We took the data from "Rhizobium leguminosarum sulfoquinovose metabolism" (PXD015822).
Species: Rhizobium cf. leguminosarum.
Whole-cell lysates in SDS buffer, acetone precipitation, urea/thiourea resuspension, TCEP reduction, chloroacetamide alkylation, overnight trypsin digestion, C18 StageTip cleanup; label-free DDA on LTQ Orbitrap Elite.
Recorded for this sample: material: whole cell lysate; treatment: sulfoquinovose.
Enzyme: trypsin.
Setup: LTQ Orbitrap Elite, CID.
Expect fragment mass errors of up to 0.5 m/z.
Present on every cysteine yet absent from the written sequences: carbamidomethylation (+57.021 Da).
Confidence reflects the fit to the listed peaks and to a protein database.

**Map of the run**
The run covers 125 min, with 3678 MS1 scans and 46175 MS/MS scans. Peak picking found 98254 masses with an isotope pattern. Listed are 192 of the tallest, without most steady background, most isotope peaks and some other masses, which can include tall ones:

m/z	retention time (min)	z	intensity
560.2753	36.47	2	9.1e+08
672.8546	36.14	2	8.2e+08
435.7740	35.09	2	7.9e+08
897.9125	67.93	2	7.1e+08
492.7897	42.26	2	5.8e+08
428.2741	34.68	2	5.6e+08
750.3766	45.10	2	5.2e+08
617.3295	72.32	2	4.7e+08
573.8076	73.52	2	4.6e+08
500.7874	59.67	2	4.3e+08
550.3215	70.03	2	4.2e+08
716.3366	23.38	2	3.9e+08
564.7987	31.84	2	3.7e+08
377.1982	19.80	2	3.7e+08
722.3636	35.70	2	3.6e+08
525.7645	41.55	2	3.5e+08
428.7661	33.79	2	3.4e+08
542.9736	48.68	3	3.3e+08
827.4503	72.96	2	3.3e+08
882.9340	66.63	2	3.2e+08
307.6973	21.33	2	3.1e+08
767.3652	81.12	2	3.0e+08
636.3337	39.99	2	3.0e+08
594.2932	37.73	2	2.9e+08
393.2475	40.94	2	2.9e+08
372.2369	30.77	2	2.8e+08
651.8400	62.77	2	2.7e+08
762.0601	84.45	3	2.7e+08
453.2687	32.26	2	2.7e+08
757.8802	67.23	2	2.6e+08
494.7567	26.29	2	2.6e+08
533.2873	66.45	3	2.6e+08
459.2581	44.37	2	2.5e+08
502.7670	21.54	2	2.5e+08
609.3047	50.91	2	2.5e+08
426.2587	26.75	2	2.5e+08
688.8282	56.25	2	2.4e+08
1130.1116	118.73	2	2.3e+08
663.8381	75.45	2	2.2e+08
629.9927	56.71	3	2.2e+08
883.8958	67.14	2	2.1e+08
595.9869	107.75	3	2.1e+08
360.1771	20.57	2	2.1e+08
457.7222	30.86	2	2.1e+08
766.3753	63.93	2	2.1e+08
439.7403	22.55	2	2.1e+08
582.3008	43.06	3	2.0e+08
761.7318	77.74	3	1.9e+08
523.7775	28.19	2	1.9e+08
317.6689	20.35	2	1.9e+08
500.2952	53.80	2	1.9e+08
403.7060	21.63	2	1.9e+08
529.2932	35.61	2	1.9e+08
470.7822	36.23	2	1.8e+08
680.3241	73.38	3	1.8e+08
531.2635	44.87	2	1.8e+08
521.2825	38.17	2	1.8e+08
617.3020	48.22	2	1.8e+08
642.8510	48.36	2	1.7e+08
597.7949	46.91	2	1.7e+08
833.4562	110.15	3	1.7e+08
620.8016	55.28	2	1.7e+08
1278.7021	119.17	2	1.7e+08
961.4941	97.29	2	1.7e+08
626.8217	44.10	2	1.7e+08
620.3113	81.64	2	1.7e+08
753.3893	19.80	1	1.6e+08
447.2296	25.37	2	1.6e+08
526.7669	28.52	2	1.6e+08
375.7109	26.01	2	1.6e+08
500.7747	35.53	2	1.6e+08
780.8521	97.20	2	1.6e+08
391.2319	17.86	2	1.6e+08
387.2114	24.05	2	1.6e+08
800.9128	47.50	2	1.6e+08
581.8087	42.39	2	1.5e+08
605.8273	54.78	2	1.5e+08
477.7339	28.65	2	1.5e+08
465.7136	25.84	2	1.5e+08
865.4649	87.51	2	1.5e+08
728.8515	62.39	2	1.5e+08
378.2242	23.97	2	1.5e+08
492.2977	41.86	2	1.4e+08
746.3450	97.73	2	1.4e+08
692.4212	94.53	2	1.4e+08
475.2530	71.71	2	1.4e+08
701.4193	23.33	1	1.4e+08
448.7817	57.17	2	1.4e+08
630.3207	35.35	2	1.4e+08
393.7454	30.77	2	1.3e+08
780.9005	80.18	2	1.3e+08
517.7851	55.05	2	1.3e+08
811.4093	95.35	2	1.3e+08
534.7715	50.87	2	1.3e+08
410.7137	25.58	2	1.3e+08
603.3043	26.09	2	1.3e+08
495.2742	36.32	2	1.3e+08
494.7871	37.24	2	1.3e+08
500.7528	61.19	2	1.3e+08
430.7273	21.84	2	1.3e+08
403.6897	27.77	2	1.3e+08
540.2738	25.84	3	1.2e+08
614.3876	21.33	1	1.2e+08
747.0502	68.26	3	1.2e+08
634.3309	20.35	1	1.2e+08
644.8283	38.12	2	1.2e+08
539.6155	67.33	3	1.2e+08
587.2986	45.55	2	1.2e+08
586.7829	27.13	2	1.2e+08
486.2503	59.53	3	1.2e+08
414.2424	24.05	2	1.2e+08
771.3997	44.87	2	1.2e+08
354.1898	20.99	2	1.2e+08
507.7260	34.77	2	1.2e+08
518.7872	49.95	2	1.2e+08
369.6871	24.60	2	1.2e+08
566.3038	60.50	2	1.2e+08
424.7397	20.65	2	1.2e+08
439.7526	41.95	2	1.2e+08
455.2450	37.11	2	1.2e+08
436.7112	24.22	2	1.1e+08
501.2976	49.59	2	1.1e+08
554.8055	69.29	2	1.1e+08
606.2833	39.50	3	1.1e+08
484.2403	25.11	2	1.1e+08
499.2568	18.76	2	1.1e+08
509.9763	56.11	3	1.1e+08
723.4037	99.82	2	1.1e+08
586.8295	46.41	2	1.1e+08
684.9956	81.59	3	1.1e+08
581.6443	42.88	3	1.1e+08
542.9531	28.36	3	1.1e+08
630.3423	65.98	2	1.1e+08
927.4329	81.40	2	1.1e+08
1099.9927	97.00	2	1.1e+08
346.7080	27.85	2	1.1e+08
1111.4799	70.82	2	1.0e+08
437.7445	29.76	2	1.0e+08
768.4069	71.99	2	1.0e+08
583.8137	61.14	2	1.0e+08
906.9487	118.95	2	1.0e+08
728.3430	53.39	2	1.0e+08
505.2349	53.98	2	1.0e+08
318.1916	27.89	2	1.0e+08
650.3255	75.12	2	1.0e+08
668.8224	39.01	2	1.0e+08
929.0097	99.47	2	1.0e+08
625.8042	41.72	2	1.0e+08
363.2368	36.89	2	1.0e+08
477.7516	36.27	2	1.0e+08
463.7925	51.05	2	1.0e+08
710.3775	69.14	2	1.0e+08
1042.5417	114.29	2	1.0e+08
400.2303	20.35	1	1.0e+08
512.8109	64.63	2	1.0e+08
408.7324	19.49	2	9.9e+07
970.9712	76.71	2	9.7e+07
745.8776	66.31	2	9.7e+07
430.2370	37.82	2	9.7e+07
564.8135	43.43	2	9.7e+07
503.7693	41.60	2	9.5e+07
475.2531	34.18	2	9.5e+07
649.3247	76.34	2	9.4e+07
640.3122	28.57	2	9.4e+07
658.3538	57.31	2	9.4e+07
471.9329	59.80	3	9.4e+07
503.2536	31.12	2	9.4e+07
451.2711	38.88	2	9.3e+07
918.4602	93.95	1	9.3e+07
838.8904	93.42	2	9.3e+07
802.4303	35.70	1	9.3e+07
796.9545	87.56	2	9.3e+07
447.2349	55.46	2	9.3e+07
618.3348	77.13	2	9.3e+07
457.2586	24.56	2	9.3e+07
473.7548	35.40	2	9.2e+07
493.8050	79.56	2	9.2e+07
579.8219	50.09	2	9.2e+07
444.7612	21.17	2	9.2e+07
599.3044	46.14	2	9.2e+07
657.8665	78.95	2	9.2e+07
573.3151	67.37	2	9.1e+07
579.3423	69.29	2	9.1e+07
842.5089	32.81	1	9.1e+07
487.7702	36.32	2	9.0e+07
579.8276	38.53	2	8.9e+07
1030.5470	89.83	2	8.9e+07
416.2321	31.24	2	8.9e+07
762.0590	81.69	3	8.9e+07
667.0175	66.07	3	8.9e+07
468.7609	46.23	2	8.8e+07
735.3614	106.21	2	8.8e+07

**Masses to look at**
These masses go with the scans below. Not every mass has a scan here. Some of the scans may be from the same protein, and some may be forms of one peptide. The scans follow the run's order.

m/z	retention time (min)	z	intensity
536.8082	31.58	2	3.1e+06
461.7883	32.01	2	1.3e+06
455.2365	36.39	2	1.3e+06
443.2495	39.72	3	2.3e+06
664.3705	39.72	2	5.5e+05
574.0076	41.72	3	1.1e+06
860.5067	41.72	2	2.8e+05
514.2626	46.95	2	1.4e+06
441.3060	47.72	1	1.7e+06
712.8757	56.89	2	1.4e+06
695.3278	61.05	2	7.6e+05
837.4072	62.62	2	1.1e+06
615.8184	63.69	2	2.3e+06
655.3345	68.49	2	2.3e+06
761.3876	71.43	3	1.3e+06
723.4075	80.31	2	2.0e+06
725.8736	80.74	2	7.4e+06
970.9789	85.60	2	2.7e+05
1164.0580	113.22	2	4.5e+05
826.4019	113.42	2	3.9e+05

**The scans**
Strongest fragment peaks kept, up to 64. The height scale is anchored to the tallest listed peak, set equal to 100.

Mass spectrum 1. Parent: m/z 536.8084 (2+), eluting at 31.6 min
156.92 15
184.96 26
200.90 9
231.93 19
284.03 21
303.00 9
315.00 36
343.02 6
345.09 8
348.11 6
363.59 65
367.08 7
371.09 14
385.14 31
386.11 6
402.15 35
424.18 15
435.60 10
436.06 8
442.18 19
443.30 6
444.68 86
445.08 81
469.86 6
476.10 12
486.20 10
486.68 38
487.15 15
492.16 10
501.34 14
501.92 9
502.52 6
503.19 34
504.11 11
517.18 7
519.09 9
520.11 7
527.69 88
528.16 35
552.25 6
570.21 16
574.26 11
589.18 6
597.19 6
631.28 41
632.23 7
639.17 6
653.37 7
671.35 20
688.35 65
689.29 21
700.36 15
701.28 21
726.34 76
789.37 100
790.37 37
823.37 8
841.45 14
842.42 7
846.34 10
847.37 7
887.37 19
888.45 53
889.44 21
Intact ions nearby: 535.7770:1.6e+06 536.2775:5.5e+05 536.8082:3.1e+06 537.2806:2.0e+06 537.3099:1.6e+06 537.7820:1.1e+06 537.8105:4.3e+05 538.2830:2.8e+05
Marked peaks: 231.93 = y2 +GR, 345.09 = y3 +I, 402.15 = y4 +G, 503.19 = y5 +T, 574.26 = y6 +A, 631.28 = y7 +G, 688.35 = y8 +G, 789.37 = y9 +T, 888.45 = y10 +V, 444.68 = y10^2+, 501.34 = y11^2+ +I, 184.96 = b2 +AI, 284.03 = b3 +V, 385.14 = b4 +T, 442.18 = b5 +G, 570.21 = b7 +GA, 671.35 = b8 +T, 841.45 = b10 +GI, 486.20 = y5-NH3, 367.08 = b4-H2O, 424.18 = b5-H2O, 552.25 = b7-H2O, 653.37 = b8-H2O, 823.37 = b10-H2O, 700.36 = a9, 527.69 = precursor-H2O^2+, 386.11 = b4 iso1, 443.30 = b5 iso1, 504.11 = y5 iso1, 632.23 = y7 iso1, 689.29 = y8 iso1, 790.37 = y9 iso1, 842.42 = b10 iso1, 889.44 = y10 iso1
Assignment: AIVTGGATGIGR
Probability correct: 99%

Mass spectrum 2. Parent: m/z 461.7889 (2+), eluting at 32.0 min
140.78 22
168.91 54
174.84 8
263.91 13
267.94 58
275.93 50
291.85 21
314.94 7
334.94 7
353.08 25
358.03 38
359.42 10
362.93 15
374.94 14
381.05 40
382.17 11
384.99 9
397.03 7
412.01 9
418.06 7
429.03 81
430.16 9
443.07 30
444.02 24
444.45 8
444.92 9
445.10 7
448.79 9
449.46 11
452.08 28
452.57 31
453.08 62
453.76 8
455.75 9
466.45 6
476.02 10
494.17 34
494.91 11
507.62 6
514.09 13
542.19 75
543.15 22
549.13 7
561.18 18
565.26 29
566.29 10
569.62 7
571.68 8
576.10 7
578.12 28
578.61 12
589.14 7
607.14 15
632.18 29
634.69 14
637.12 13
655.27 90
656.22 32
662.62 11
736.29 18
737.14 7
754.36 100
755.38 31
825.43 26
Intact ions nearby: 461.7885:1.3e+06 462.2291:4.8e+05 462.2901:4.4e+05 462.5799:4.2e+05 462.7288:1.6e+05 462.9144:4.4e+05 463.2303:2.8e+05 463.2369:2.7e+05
Marked peaks: 358.03 = y3 +PNK, 429.03 = y4 +A, 542.19 = y5 +L, 655.27 = y6 +I, 754.36 = y7 +V, 825.43 = y8 +A, 168.91 = b2 +PA, 267.94 = b3 +V, 381.05 = b4 +I, 494.17 = b5 +L, 565.26 = b6 +A, 353.08 = a4, 452.57 = precursor-H2O^2+, 382.17 = b4 iso1, 430.16 = y4 iso1, 543.15 = y5 iso1, 566.29 = b6 iso1, 656.22 = y6 iso1, 755.38 = y7 iso1
Assignment: PAVILAPNK
Probability correct: 99%

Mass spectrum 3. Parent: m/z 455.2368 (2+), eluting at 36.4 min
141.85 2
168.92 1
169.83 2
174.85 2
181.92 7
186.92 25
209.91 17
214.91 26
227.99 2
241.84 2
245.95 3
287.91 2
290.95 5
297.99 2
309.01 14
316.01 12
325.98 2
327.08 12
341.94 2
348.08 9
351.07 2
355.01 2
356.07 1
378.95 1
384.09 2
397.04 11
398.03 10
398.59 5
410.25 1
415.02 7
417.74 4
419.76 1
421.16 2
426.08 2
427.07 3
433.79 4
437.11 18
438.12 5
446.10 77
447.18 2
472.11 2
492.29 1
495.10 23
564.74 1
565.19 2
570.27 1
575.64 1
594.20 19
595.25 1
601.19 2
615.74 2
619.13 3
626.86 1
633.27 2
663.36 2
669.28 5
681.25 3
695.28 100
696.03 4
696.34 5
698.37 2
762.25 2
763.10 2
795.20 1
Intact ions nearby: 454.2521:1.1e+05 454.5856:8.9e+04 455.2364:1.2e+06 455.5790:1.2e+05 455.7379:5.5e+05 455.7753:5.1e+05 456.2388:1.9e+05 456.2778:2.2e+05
Marked peaks: 290.95 = y3 +GSK, 495.10 = y5 +GF, 594.20 = y6 +V, 695.28 = y7 +T, 348.08 = y7^2+, 214.91 = b2 +DV, 316.01 = b3 +T, 415.02 = b4 +V, 619.13 = b6 +GF, 397.04 = b4-H2O, 601.19 = b6-H2O, 186.92 = a2, 446.10 = precursor-H2O^2+, 595.25 = y6 iso1
Assignment: DVTVGFGSK
Probability correct: 99%

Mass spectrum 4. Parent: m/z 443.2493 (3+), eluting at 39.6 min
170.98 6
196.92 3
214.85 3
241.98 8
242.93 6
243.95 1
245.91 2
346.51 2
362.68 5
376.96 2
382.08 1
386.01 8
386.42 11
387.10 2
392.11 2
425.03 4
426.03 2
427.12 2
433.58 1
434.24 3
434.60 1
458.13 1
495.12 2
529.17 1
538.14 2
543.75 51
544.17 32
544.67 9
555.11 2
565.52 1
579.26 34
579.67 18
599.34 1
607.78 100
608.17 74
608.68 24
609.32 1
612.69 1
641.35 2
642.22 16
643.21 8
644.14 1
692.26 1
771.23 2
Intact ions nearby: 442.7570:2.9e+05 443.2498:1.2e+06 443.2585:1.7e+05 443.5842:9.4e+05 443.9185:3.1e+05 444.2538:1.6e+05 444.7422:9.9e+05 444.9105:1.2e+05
Marked peaks: 196.92 = y4^2+, 543.75 = y10^2+, 579.26 = y11^2+ +A, 607.78 = y12^2+ +G, 170.98 = b2 +IG, 241.98 = b3 +A, 434.24 = b5-H2O
Assignment: IGAPLLAHYSASK
Probability correct: 99%

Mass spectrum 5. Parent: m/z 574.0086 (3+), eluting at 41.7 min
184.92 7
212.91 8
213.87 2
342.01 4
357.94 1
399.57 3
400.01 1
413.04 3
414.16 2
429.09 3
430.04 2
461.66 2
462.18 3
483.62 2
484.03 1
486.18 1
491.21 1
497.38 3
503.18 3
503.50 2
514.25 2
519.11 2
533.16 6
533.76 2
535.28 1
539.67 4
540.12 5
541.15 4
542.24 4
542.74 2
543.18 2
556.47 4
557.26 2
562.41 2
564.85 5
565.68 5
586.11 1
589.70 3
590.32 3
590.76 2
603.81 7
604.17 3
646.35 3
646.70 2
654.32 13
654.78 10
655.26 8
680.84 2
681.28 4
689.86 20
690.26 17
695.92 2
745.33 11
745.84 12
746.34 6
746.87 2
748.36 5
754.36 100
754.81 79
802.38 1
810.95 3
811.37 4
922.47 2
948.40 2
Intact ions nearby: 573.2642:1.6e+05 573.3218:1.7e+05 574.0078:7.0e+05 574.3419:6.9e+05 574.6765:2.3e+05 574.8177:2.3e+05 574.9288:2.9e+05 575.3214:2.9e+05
Compared with scan 2, the neutral mass is about 797.44 Da heavier. Shared peaks include that scan's y4, y5 and y7.
Marked peaks: 429.09 = y4, 542.24 = y5 +L, 754.36 = y7 +VI, 922.47 = y9 +PA, 461.66 = y9^2+, 539.67 = y10^2+ +R, 603.81 = y11^2+ +Q, 654.32 = y12^2+ +T, 689.86 = y13^2+ +A, 754.81 = y14^2+ +E, 810.95 = y15^2+ +I, 212.91 = b2 +VI, 342.01 = b3 +E, 533.16 = b10^2+, 589.70 = b11^2+ +I, 745.33 = y14-H2O^2+, 948.40 = b9-H2O
Assignment: VIEATQRPAVILAPNK
Probability correct: 99%

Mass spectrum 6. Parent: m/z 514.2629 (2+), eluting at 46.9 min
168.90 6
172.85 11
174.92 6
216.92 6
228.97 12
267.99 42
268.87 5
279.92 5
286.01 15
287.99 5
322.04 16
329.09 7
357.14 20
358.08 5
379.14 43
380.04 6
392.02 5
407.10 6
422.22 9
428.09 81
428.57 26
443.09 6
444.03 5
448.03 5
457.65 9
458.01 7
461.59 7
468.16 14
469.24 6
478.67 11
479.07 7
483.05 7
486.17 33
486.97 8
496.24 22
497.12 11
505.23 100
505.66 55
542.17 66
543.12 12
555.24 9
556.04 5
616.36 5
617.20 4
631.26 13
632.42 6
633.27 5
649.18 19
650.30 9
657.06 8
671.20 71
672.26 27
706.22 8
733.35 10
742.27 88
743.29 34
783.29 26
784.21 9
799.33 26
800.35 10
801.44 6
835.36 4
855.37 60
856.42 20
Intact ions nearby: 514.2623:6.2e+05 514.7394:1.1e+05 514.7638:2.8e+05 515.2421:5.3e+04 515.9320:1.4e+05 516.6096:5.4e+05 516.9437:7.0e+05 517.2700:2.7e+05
Marked peaks: 174.92 = y1 +R, 322.04 = y2 +F, 379.14 = y3 +G, 542.17 = y4 +Y, 671.20 = y5 +E, 742.27 = y6 +A, 855.37 = y7 +L, 428.09 = y7^2+, 478.67 = y8^2+ +T, 286.01 = b3 +ATL, 357.14 = b4 +A, 486.17 = b5 +E, 649.18 = b6 +Y, 706.22 = b7 +G, 267.99 = b3-H2O, 468.16 = b5-H2O, 631.26 = b6-H2O, 835.36 = b8-H2O, 329.09 = a4, 505.23 = precursor-H2O^2+, 358.08 = b4 iso1, 380.04 = y3 iso1, 469.24 = b5-H2O iso1, 543.12 = y4 iso1, 632.42 = b6-H2O iso1, 650.30 = b6 iso1, 672.26 = y5 iso1, 743.29 = y6 iso1, 856.42 = y7 iso1
Assignment: ATLAEYGFR
Probability correct: 99%

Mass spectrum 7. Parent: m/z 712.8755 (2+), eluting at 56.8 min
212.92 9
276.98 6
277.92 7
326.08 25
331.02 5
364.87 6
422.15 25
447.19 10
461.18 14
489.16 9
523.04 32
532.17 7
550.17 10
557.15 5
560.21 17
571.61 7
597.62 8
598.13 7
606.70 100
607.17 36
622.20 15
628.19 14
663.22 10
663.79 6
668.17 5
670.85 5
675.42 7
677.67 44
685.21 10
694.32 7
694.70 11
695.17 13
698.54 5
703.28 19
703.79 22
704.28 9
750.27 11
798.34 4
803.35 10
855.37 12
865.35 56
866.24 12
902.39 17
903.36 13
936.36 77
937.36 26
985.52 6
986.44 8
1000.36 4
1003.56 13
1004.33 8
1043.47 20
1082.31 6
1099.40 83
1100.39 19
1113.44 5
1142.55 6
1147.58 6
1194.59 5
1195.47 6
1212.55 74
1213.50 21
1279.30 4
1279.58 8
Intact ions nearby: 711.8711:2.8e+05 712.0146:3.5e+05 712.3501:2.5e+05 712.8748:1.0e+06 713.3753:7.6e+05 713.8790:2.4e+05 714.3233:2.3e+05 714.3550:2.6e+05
Marked peaks: 277.92 = y2 +MK, 422.15 = y4 +GS, 523.04 = y5 +T, 622.20 = y6 +V, 750.27 = y7 +Q, 865.35 = y8 +D, 936.36 = y9 +A, 1099.40 = y10 +Y, 550.17 = y10^2+, 1212.55 = y11 +L, 606.70 = y11^2+, 663.22 = y12^2+ +I, 212.92 = b2 +VI, 326.08 = b3 +L, 489.16 = b4 +Y, 560.21 = b5 +A, 675.42 = b6 +D, 803.35 = b7 +Q, 902.39 = b8 +V, 1003.56 = b9 +T, 1147.58 = b11 +GS, 1082.31 = y10-NH3, 1194.59 = y11-H2O, 1195.47 = y11-NH3, 985.52 = b9-H2O, 986.44 = b9-NH3, 1043.47 = b10-NH3, 461.18 = a4, 532.17 = a5, 703.79 = precursor-H2O^2+, 866.24 = y8 iso1, 903.36 = b8 iso1, 937.36 = y9 iso1, 1100.39 = y10 iso1, 1213.50 = y11 iso1
Assignment: VILYADQVTGSMK
Probability correct: 99%

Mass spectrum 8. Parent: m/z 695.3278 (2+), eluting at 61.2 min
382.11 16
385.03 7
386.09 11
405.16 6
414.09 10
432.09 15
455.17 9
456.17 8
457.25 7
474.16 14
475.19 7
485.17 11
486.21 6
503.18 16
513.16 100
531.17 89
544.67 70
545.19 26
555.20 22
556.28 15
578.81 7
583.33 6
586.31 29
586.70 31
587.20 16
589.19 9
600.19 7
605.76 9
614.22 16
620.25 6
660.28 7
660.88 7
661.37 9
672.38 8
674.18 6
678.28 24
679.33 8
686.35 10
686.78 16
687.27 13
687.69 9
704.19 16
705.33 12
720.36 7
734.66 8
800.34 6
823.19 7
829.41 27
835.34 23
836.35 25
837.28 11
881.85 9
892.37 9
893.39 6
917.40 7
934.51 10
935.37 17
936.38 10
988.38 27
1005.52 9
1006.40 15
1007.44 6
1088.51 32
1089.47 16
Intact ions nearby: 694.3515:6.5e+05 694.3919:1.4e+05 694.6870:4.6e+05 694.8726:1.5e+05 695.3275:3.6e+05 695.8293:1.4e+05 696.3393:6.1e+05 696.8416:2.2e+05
Marked peaks: 474.16 = y4, 589.19 = y5 +D, 704.19 = y6 +D, 835.34 = y7 +M, 1005.52 = y9 +AV, 503.18 = y9^2+, 385.03 = b4, 555.20 = b6 +AV, 917.40 = y8-NH3, 988.38 = y9-NH3
Assignment: AAELAVMDDPMAR
Probability correct: 99%

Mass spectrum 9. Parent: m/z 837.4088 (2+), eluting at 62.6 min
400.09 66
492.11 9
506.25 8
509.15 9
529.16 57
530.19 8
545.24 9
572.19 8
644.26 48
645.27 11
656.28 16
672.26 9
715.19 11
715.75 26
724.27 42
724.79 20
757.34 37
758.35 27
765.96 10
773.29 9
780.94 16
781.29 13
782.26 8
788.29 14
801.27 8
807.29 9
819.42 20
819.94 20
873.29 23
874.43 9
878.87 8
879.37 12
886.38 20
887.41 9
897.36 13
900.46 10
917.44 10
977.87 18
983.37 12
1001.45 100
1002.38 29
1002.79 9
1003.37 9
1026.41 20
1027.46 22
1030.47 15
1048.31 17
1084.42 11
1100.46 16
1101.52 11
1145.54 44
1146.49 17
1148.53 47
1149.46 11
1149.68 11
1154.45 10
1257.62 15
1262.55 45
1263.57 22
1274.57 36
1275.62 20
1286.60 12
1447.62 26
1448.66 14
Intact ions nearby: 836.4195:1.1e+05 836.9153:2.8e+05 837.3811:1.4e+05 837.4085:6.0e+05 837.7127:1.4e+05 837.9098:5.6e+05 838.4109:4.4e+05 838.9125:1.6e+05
Marked peaks: 400.09 = y3 +PQR, 529.16 = y4 +E, 644.26 = y5 +D, 757.34 = y6 +L, 886.38 = y7 +E, 1001.45 = y8 +D, 1148.53 = y9 +F, 1262.55 = y10 +N, 1447.62 = y12 +GQ, 724.27 = y12^2+, 780.94 = y13^2+ +L, 788.29 = b7, 917.44 = b8 +E, 1030.47 = b9 +L, 1145.54 = b10 +D, 1274.57 = b11 +E, 509.15 = b5-NH3, 656.28 = b6-NH3, 900.46 = b8-NH3, 1257.62 = b11-NH3, 530.19 = y4 iso1, 645.27 = y5 iso1, 887.41 = y7 iso1, 1002.38 = y8 iso1, 1146.49 = b10 iso1, 1149.46 = y9 iso1, 1263.57 = y10 iso1, 1275.62 = b11 iso1, 1448.66 = y12 iso1
Assignment: ILGQNFDELDEPQR
Probability correct: 99%

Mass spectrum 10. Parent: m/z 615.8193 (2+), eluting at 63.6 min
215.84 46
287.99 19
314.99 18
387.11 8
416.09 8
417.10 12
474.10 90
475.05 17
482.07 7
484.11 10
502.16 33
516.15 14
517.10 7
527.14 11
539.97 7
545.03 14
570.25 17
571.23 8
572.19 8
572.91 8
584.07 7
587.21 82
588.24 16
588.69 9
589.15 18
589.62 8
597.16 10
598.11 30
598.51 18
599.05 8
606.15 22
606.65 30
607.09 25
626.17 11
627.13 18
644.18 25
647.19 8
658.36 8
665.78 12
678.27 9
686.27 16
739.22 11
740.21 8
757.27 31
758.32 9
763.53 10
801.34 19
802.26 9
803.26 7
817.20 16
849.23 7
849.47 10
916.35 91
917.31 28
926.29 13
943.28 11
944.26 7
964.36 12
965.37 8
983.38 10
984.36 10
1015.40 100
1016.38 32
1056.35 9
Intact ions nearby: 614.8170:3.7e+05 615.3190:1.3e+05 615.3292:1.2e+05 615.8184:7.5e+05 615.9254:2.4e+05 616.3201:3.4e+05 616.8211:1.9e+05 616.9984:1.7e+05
Marked peaks: 287.99 = y2 +IR, 417.10 = y3 +E, 474.10 = y4 +G, 587.21 = y5 +L, 686.27 = y6 +V, 801.34 = y7 +D, 916.35 = y8 +D, 1015.40 = y9 +V, 215.84 = b2 +SQ, 314.99 = b3 +V, 545.03 = b5 +DD, 644.18 = b6 +V, 757.27 = b7 +L, 943.28 = b9 +GE, 1056.35 = b10 +I, 527.14 = b5-H2O, 626.17 = b6-H2O, 627.13 = b6-NH3, 739.22 = b7-H2O, 926.29 = b9-NH3, 606.65 = precursor-H2O^2+, 475.05 = y4 iso1, 588.24 = y5 iso1, 758.32 = b7 iso1, 802.26 = y7 iso1, 917.31 = y8 iso1, 944.26 = b9 iso1, 1016.38 = y9 iso1
Assignment: SQVDDVLGEIR
Probability correct: 99%

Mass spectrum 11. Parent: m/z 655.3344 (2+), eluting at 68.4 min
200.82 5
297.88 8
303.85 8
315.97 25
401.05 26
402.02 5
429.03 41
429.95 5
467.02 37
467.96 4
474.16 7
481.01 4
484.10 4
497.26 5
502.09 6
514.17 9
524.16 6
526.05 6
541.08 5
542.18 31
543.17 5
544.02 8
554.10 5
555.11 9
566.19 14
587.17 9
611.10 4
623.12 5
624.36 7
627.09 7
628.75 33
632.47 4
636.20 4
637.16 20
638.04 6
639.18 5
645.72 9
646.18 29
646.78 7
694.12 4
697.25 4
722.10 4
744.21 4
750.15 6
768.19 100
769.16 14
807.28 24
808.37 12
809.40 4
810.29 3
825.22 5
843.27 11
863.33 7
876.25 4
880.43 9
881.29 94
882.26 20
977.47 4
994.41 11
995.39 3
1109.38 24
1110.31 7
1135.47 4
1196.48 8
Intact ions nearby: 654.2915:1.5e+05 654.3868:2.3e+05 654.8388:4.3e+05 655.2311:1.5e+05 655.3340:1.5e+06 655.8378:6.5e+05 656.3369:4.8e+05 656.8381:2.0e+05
Marked peaks: 303.85 = y2 +ER, 467.02 = y3 +Y, 566.19 = y4 +V, 768.19 = y6 +DS, 881.29 = y7 +L, 994.41 = y8 +I, 1109.38 = y9 +D, 555.11 = y9^2+, 1196.48 = y10 +S, 315.97 = b3 +ISD, 429.03 = b4 +I, 542.18 = b5 +L, 744.21 = b7 +DS, 843.27 = b8 +V, 1135.47 = b10 +YE, 636.20 = y5-NH3, 750.15 = y6-H2O, 863.33 = y7-H2O, 524.16 = b5-H2O, 825.22 = b8-H2O, 401.05 = a4, 514.17 = a5, 646.18 = precursor-H2O^2+, 429.95 = b4 iso1, 467.96 = y3 iso1, 543.17 = b5 iso1, 769.16 = y6 iso1, 882.26 = y7 iso1, 995.39 = y8 iso1, 1110.31 = y9 iso1
Assignment: ISDILDSVYER
Probability correct: 99%

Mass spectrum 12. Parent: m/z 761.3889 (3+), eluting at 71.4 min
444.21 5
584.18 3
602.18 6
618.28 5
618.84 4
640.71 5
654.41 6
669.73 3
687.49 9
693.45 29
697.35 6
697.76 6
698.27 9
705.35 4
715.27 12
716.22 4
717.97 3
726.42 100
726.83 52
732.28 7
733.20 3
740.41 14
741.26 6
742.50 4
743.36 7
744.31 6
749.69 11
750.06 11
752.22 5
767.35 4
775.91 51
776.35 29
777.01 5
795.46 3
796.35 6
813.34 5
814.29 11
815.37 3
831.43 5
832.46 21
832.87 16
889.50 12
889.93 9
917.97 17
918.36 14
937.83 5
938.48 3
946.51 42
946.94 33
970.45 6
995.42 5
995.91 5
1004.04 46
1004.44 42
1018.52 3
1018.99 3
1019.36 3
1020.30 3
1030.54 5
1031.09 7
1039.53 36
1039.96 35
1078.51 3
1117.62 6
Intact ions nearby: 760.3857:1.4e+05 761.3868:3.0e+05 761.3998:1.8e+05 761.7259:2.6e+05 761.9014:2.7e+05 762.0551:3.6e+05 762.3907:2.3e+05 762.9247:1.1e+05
Marked peaks: 687.49 = y6, 698.27 = y12^2+, 726.42 = y13^2+ +G, 775.91 = y14^2+ +V, 832.46 = y15^2+ +L, 889.50 = y16^2+ +N, 917.97 = y17^2+ +G, 946.51 = y18^2+ +G, 1039.53 = y20^2+ +AD, 693.45 = y20^3+, 732.28 = b8, 831.43 = b9 +V, 602.18 = b7-NH3, 715.27 = b8-NH3, 813.34 = b9-H2O, 814.29 = b9-NH3, 1004.04 = y19^2+ or b20^2+, 716.22 = b8-NH3 iso1, 733.20 = b8 iso1, 815.37 = b9-NH3 iso1
Assignment: GFADGGNLVGNNLQTHLNALEK
Probability correct: 99%

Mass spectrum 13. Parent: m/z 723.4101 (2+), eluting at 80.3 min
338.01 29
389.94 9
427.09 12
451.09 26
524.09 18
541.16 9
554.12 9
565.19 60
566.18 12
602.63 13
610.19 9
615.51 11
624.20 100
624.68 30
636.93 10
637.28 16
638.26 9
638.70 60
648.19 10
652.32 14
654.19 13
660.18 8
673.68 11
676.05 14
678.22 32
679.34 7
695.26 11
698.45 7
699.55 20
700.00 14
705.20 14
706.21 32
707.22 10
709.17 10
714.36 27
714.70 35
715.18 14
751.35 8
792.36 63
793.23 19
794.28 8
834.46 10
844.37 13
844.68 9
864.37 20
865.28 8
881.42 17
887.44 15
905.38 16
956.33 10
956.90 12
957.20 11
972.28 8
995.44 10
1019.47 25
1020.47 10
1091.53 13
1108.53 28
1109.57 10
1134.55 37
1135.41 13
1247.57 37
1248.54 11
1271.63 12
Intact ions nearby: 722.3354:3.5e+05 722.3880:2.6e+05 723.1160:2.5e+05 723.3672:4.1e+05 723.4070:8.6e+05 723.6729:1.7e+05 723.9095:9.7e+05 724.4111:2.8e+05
Marked peaks: 338.01 = y2 +YR, 451.09 = y3 +I, 565.19 = y4 +N, 678.22 = y5 +L, 792.36 = y6 +N, 905.38 = y7 +L, 1019.47 = y8 +N, 1134.55 = y9 +D, 1247.57 = y10 +L, 624.20 = y10^2+, 427.09 = b4, 541.16 = b5 +N, 654.19 = b6 +L, 881.42 = b8 +NL, 995.44 = b9 +N, 1108.53 = b10 +I, 1271.63 = b11 +Y, 660.18 = y5-H2O, 524.09 = b5-NH3, 637.28 = b6-NH3, 751.35 = b7-NH3, 864.37 = b8-NH3, 1091.53 = b10-NH3, 714.70 = precursor-H2O^2+, 566.18 = y4 iso1, 679.34 = y5 iso1, 793.23 = y6 iso1, 865.28 = b8-NH3 iso1, 1020.47 = y8 iso1, 1109.57 = b10 iso1, 1135.41 = y9 iso1, 1248.54 = y10 iso1
Assignment: VVLDNLNLNIYR
Probability correct: 99%

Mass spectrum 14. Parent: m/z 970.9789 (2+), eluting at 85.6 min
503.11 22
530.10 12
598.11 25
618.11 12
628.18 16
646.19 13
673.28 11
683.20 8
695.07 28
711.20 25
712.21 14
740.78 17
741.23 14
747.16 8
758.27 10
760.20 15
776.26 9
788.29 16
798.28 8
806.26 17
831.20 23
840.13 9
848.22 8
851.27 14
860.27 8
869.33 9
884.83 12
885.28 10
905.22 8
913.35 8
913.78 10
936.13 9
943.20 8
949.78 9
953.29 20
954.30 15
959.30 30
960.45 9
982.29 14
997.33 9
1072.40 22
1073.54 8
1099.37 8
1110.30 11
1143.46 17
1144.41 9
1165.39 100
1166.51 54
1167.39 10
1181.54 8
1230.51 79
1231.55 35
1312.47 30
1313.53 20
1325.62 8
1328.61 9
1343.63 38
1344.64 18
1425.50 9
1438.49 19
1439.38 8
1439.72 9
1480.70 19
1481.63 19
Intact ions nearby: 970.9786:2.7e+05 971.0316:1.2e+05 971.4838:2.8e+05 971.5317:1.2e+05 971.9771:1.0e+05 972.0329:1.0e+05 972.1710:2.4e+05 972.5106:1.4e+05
Marked peaks: 503.11 = y4, 618.11 = y5 +D, 747.16 = y6 +E, 860.27 = y7 +L, 997.33 = y8 +H, 1165.39 = y10 +PA, 1312.47 = y11 +F, 1425.50 = y12 +L, 884.83 = y15^2+ +TIE, 776.26 = b7, 1438.49 = b13, 758.27 = b7-H2O, 1166.51 = y10 iso1, 1313.53 = y11 iso1, 1439.38 = b13 iso1
Assignment: GDTIELFPAHLEDAAWR
Probability correct: 99%

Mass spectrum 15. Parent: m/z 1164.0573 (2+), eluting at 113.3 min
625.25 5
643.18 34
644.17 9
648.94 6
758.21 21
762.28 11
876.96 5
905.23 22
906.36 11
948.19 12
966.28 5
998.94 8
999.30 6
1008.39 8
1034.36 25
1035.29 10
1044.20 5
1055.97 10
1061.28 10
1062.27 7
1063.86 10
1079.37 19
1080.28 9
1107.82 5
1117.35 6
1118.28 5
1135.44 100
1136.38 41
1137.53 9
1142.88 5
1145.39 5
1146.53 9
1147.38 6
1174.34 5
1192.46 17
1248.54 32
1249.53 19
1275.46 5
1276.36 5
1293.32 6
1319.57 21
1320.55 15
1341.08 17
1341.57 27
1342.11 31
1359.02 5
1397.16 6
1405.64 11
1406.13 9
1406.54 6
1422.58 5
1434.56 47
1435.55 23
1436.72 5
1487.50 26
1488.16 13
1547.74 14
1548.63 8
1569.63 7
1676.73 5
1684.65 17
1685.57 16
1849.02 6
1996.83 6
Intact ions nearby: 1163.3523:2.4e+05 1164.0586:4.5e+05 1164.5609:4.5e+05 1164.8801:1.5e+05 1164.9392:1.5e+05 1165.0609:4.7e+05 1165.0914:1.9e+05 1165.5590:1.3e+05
Marked peaks: 643.18 = y6, 758.21 = y7 +D, 905.23 = y8 +F, 1034.36 = y9 +E, 1135.44 = y10 +T, 1248.54 = y11 +I, 1319.57 = y12 +A, 1434.56 = y13 +D, 1547.74 = y14 +I, 1676.73 = y15 +E, 1063.86 = y19^2+, 1008.39 = b9, 1079.37 = b10 +A, 1192.46 = b11 +I, 1422.58 = b13 +TE, 1569.63 = b14 +F, 1684.65 = b15 +D, 625.25 = y6-H2O, 1117.35 = y10-H2O, 762.28 = b7-H2O, 1061.28 = b10-H2O, 1174.34 = b11-H2O, 1275.46 = b12-H2O, 644.17 = y6 iso1, 906.36 = y8 iso1, 1035.29 = y9 iso1, 1062.27 = b10-H2O iso1, 1080.28 = b10 iso1, 1118.28 = y10-H2O iso1, 1136.38 = y10 iso1, 1249.53 = y11 iso1, 1320.55 = y12 iso1, 1435.55 = y13 iso1, 1548.63 = y14 iso1, 1685.57 = b15 iso1
Assignment: ISMFGDEIDAITEFDPLTGQK
Probability correct: 99%

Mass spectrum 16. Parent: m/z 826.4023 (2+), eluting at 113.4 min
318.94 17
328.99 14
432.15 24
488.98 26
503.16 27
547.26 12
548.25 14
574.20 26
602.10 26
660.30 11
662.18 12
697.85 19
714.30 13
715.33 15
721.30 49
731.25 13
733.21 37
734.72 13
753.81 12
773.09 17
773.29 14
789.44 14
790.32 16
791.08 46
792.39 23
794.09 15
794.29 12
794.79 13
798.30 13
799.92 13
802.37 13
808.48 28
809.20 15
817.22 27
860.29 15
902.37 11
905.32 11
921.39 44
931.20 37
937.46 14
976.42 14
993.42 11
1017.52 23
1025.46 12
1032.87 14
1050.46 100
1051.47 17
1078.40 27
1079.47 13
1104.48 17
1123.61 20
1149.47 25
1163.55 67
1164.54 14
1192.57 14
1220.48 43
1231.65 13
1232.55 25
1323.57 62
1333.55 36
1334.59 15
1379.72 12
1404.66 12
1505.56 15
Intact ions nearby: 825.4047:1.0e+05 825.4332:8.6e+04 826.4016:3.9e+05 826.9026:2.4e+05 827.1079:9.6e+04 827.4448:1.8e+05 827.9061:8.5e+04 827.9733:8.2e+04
Marked peaks: 432.15 = y4, 503.16 = y5 +A, 721.30 = y7 +FA, 792.39 = y8 +A, 921.39 = y9 +E, 1050.46 = y10 +E, 1163.55 = y11 +I, 1323.57 = y12 +C, 697.85 = y13^2+ +A, 733.21 = y14^2+ +A, 328.99 = b4, 488.98 = b5 +C, 602.10 = b6 +I, 731.25 = b7 +E, 860.29 = b8 +E, 931.20 = b9 +A, 1078.40 = b10 +F, 1149.47 = b11 +A, 1220.48 = b12 +A, 1333.55 = b13 +L, 1404.66 = b14 +A, 1505.56 = b15 +T, 574.20 = y6 or a6, 817.22 = precursor-H2O^2+, 1051.47 = y10 iso1, 1079.47 = b10 iso1, 1164.54 = y11 iso1, 1334.59 = b13 iso1
Assignment: DAAACIEEAFAALATK
Probability correct: 99%

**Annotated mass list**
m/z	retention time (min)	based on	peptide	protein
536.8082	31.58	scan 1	AIVTGGATGIGR	SDR family oxidoreductase (A0A6P0BER9)
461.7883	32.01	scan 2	PAVILAPNK	uvrB
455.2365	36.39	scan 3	DVTVGFGSK	ABC transporter ATP-binding protein (A0A179BU47)
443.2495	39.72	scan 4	IGAPLLAHYSASK	SDR family oxidoreductase (A0A6P0BER9)
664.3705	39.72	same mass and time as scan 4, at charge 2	IGAPLLAHYSASK	SDR family oxidoreductase (A0A6P0BER9)
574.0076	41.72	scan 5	VIEATQRPAVILAPNK	uvrB
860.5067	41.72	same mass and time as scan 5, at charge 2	VIEATQRPAVILAPNK	uvrB
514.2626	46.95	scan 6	ATLAEYGFR	uvrB
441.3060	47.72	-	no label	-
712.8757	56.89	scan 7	VILYADQVTGSMK	uvrB
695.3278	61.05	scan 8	AAELAVMDDPMAR	uvrB
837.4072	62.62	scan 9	ILGQNFDELDEPQR	ABC transporter ATP-binding protein (A0A179BU47)
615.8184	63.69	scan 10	SQVDDVLGEIR	uvrB
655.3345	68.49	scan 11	ISDILDSVYER	uvrB
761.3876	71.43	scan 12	GFADGGNLVGNNLQTHLNALEK	uvrB
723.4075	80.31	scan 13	VVLDNLNLNIYR	ABC transporter ATP-binding protein (A0A179BU47)
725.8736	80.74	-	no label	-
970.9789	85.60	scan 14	GDTIELFPAHLEDAAWR	uvrB
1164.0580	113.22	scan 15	ISMFGDEIDAITEFDPLTGQK	uvrB
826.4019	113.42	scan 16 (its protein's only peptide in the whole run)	DAAACIEEAFAALATK	eutC (rests on one peptide)

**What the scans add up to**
- Scans 1 and 4: 2 peptides of SDR family oxidoreductase (GR204_25950, A0A6P0BER9, Rhizobium leguminosarum). These scans cover residues 18-29 and 153-165 of its 265 residues.
- Scans 2, 5, 6, 7, 8, 10, 11, 12, 14 and 15: 10 peptides of UvrABC system protein B (uvrB, A0A7Y2R4T3, Rhizobium laguerreae). These scans cover residues 232-247, 377-414, 539-547, 610-620, 730-742, 773-783, 797-818 and 844-856 of its 1043 residues.
- Scans 3, 9 and 13: 3 peptides of ABC transporter ATP-binding protein (A4U53_18755, A0A179BU47, Rhizobium leguminosarum). These scans cover residues 26-46 and 80-93 of its 281 residues.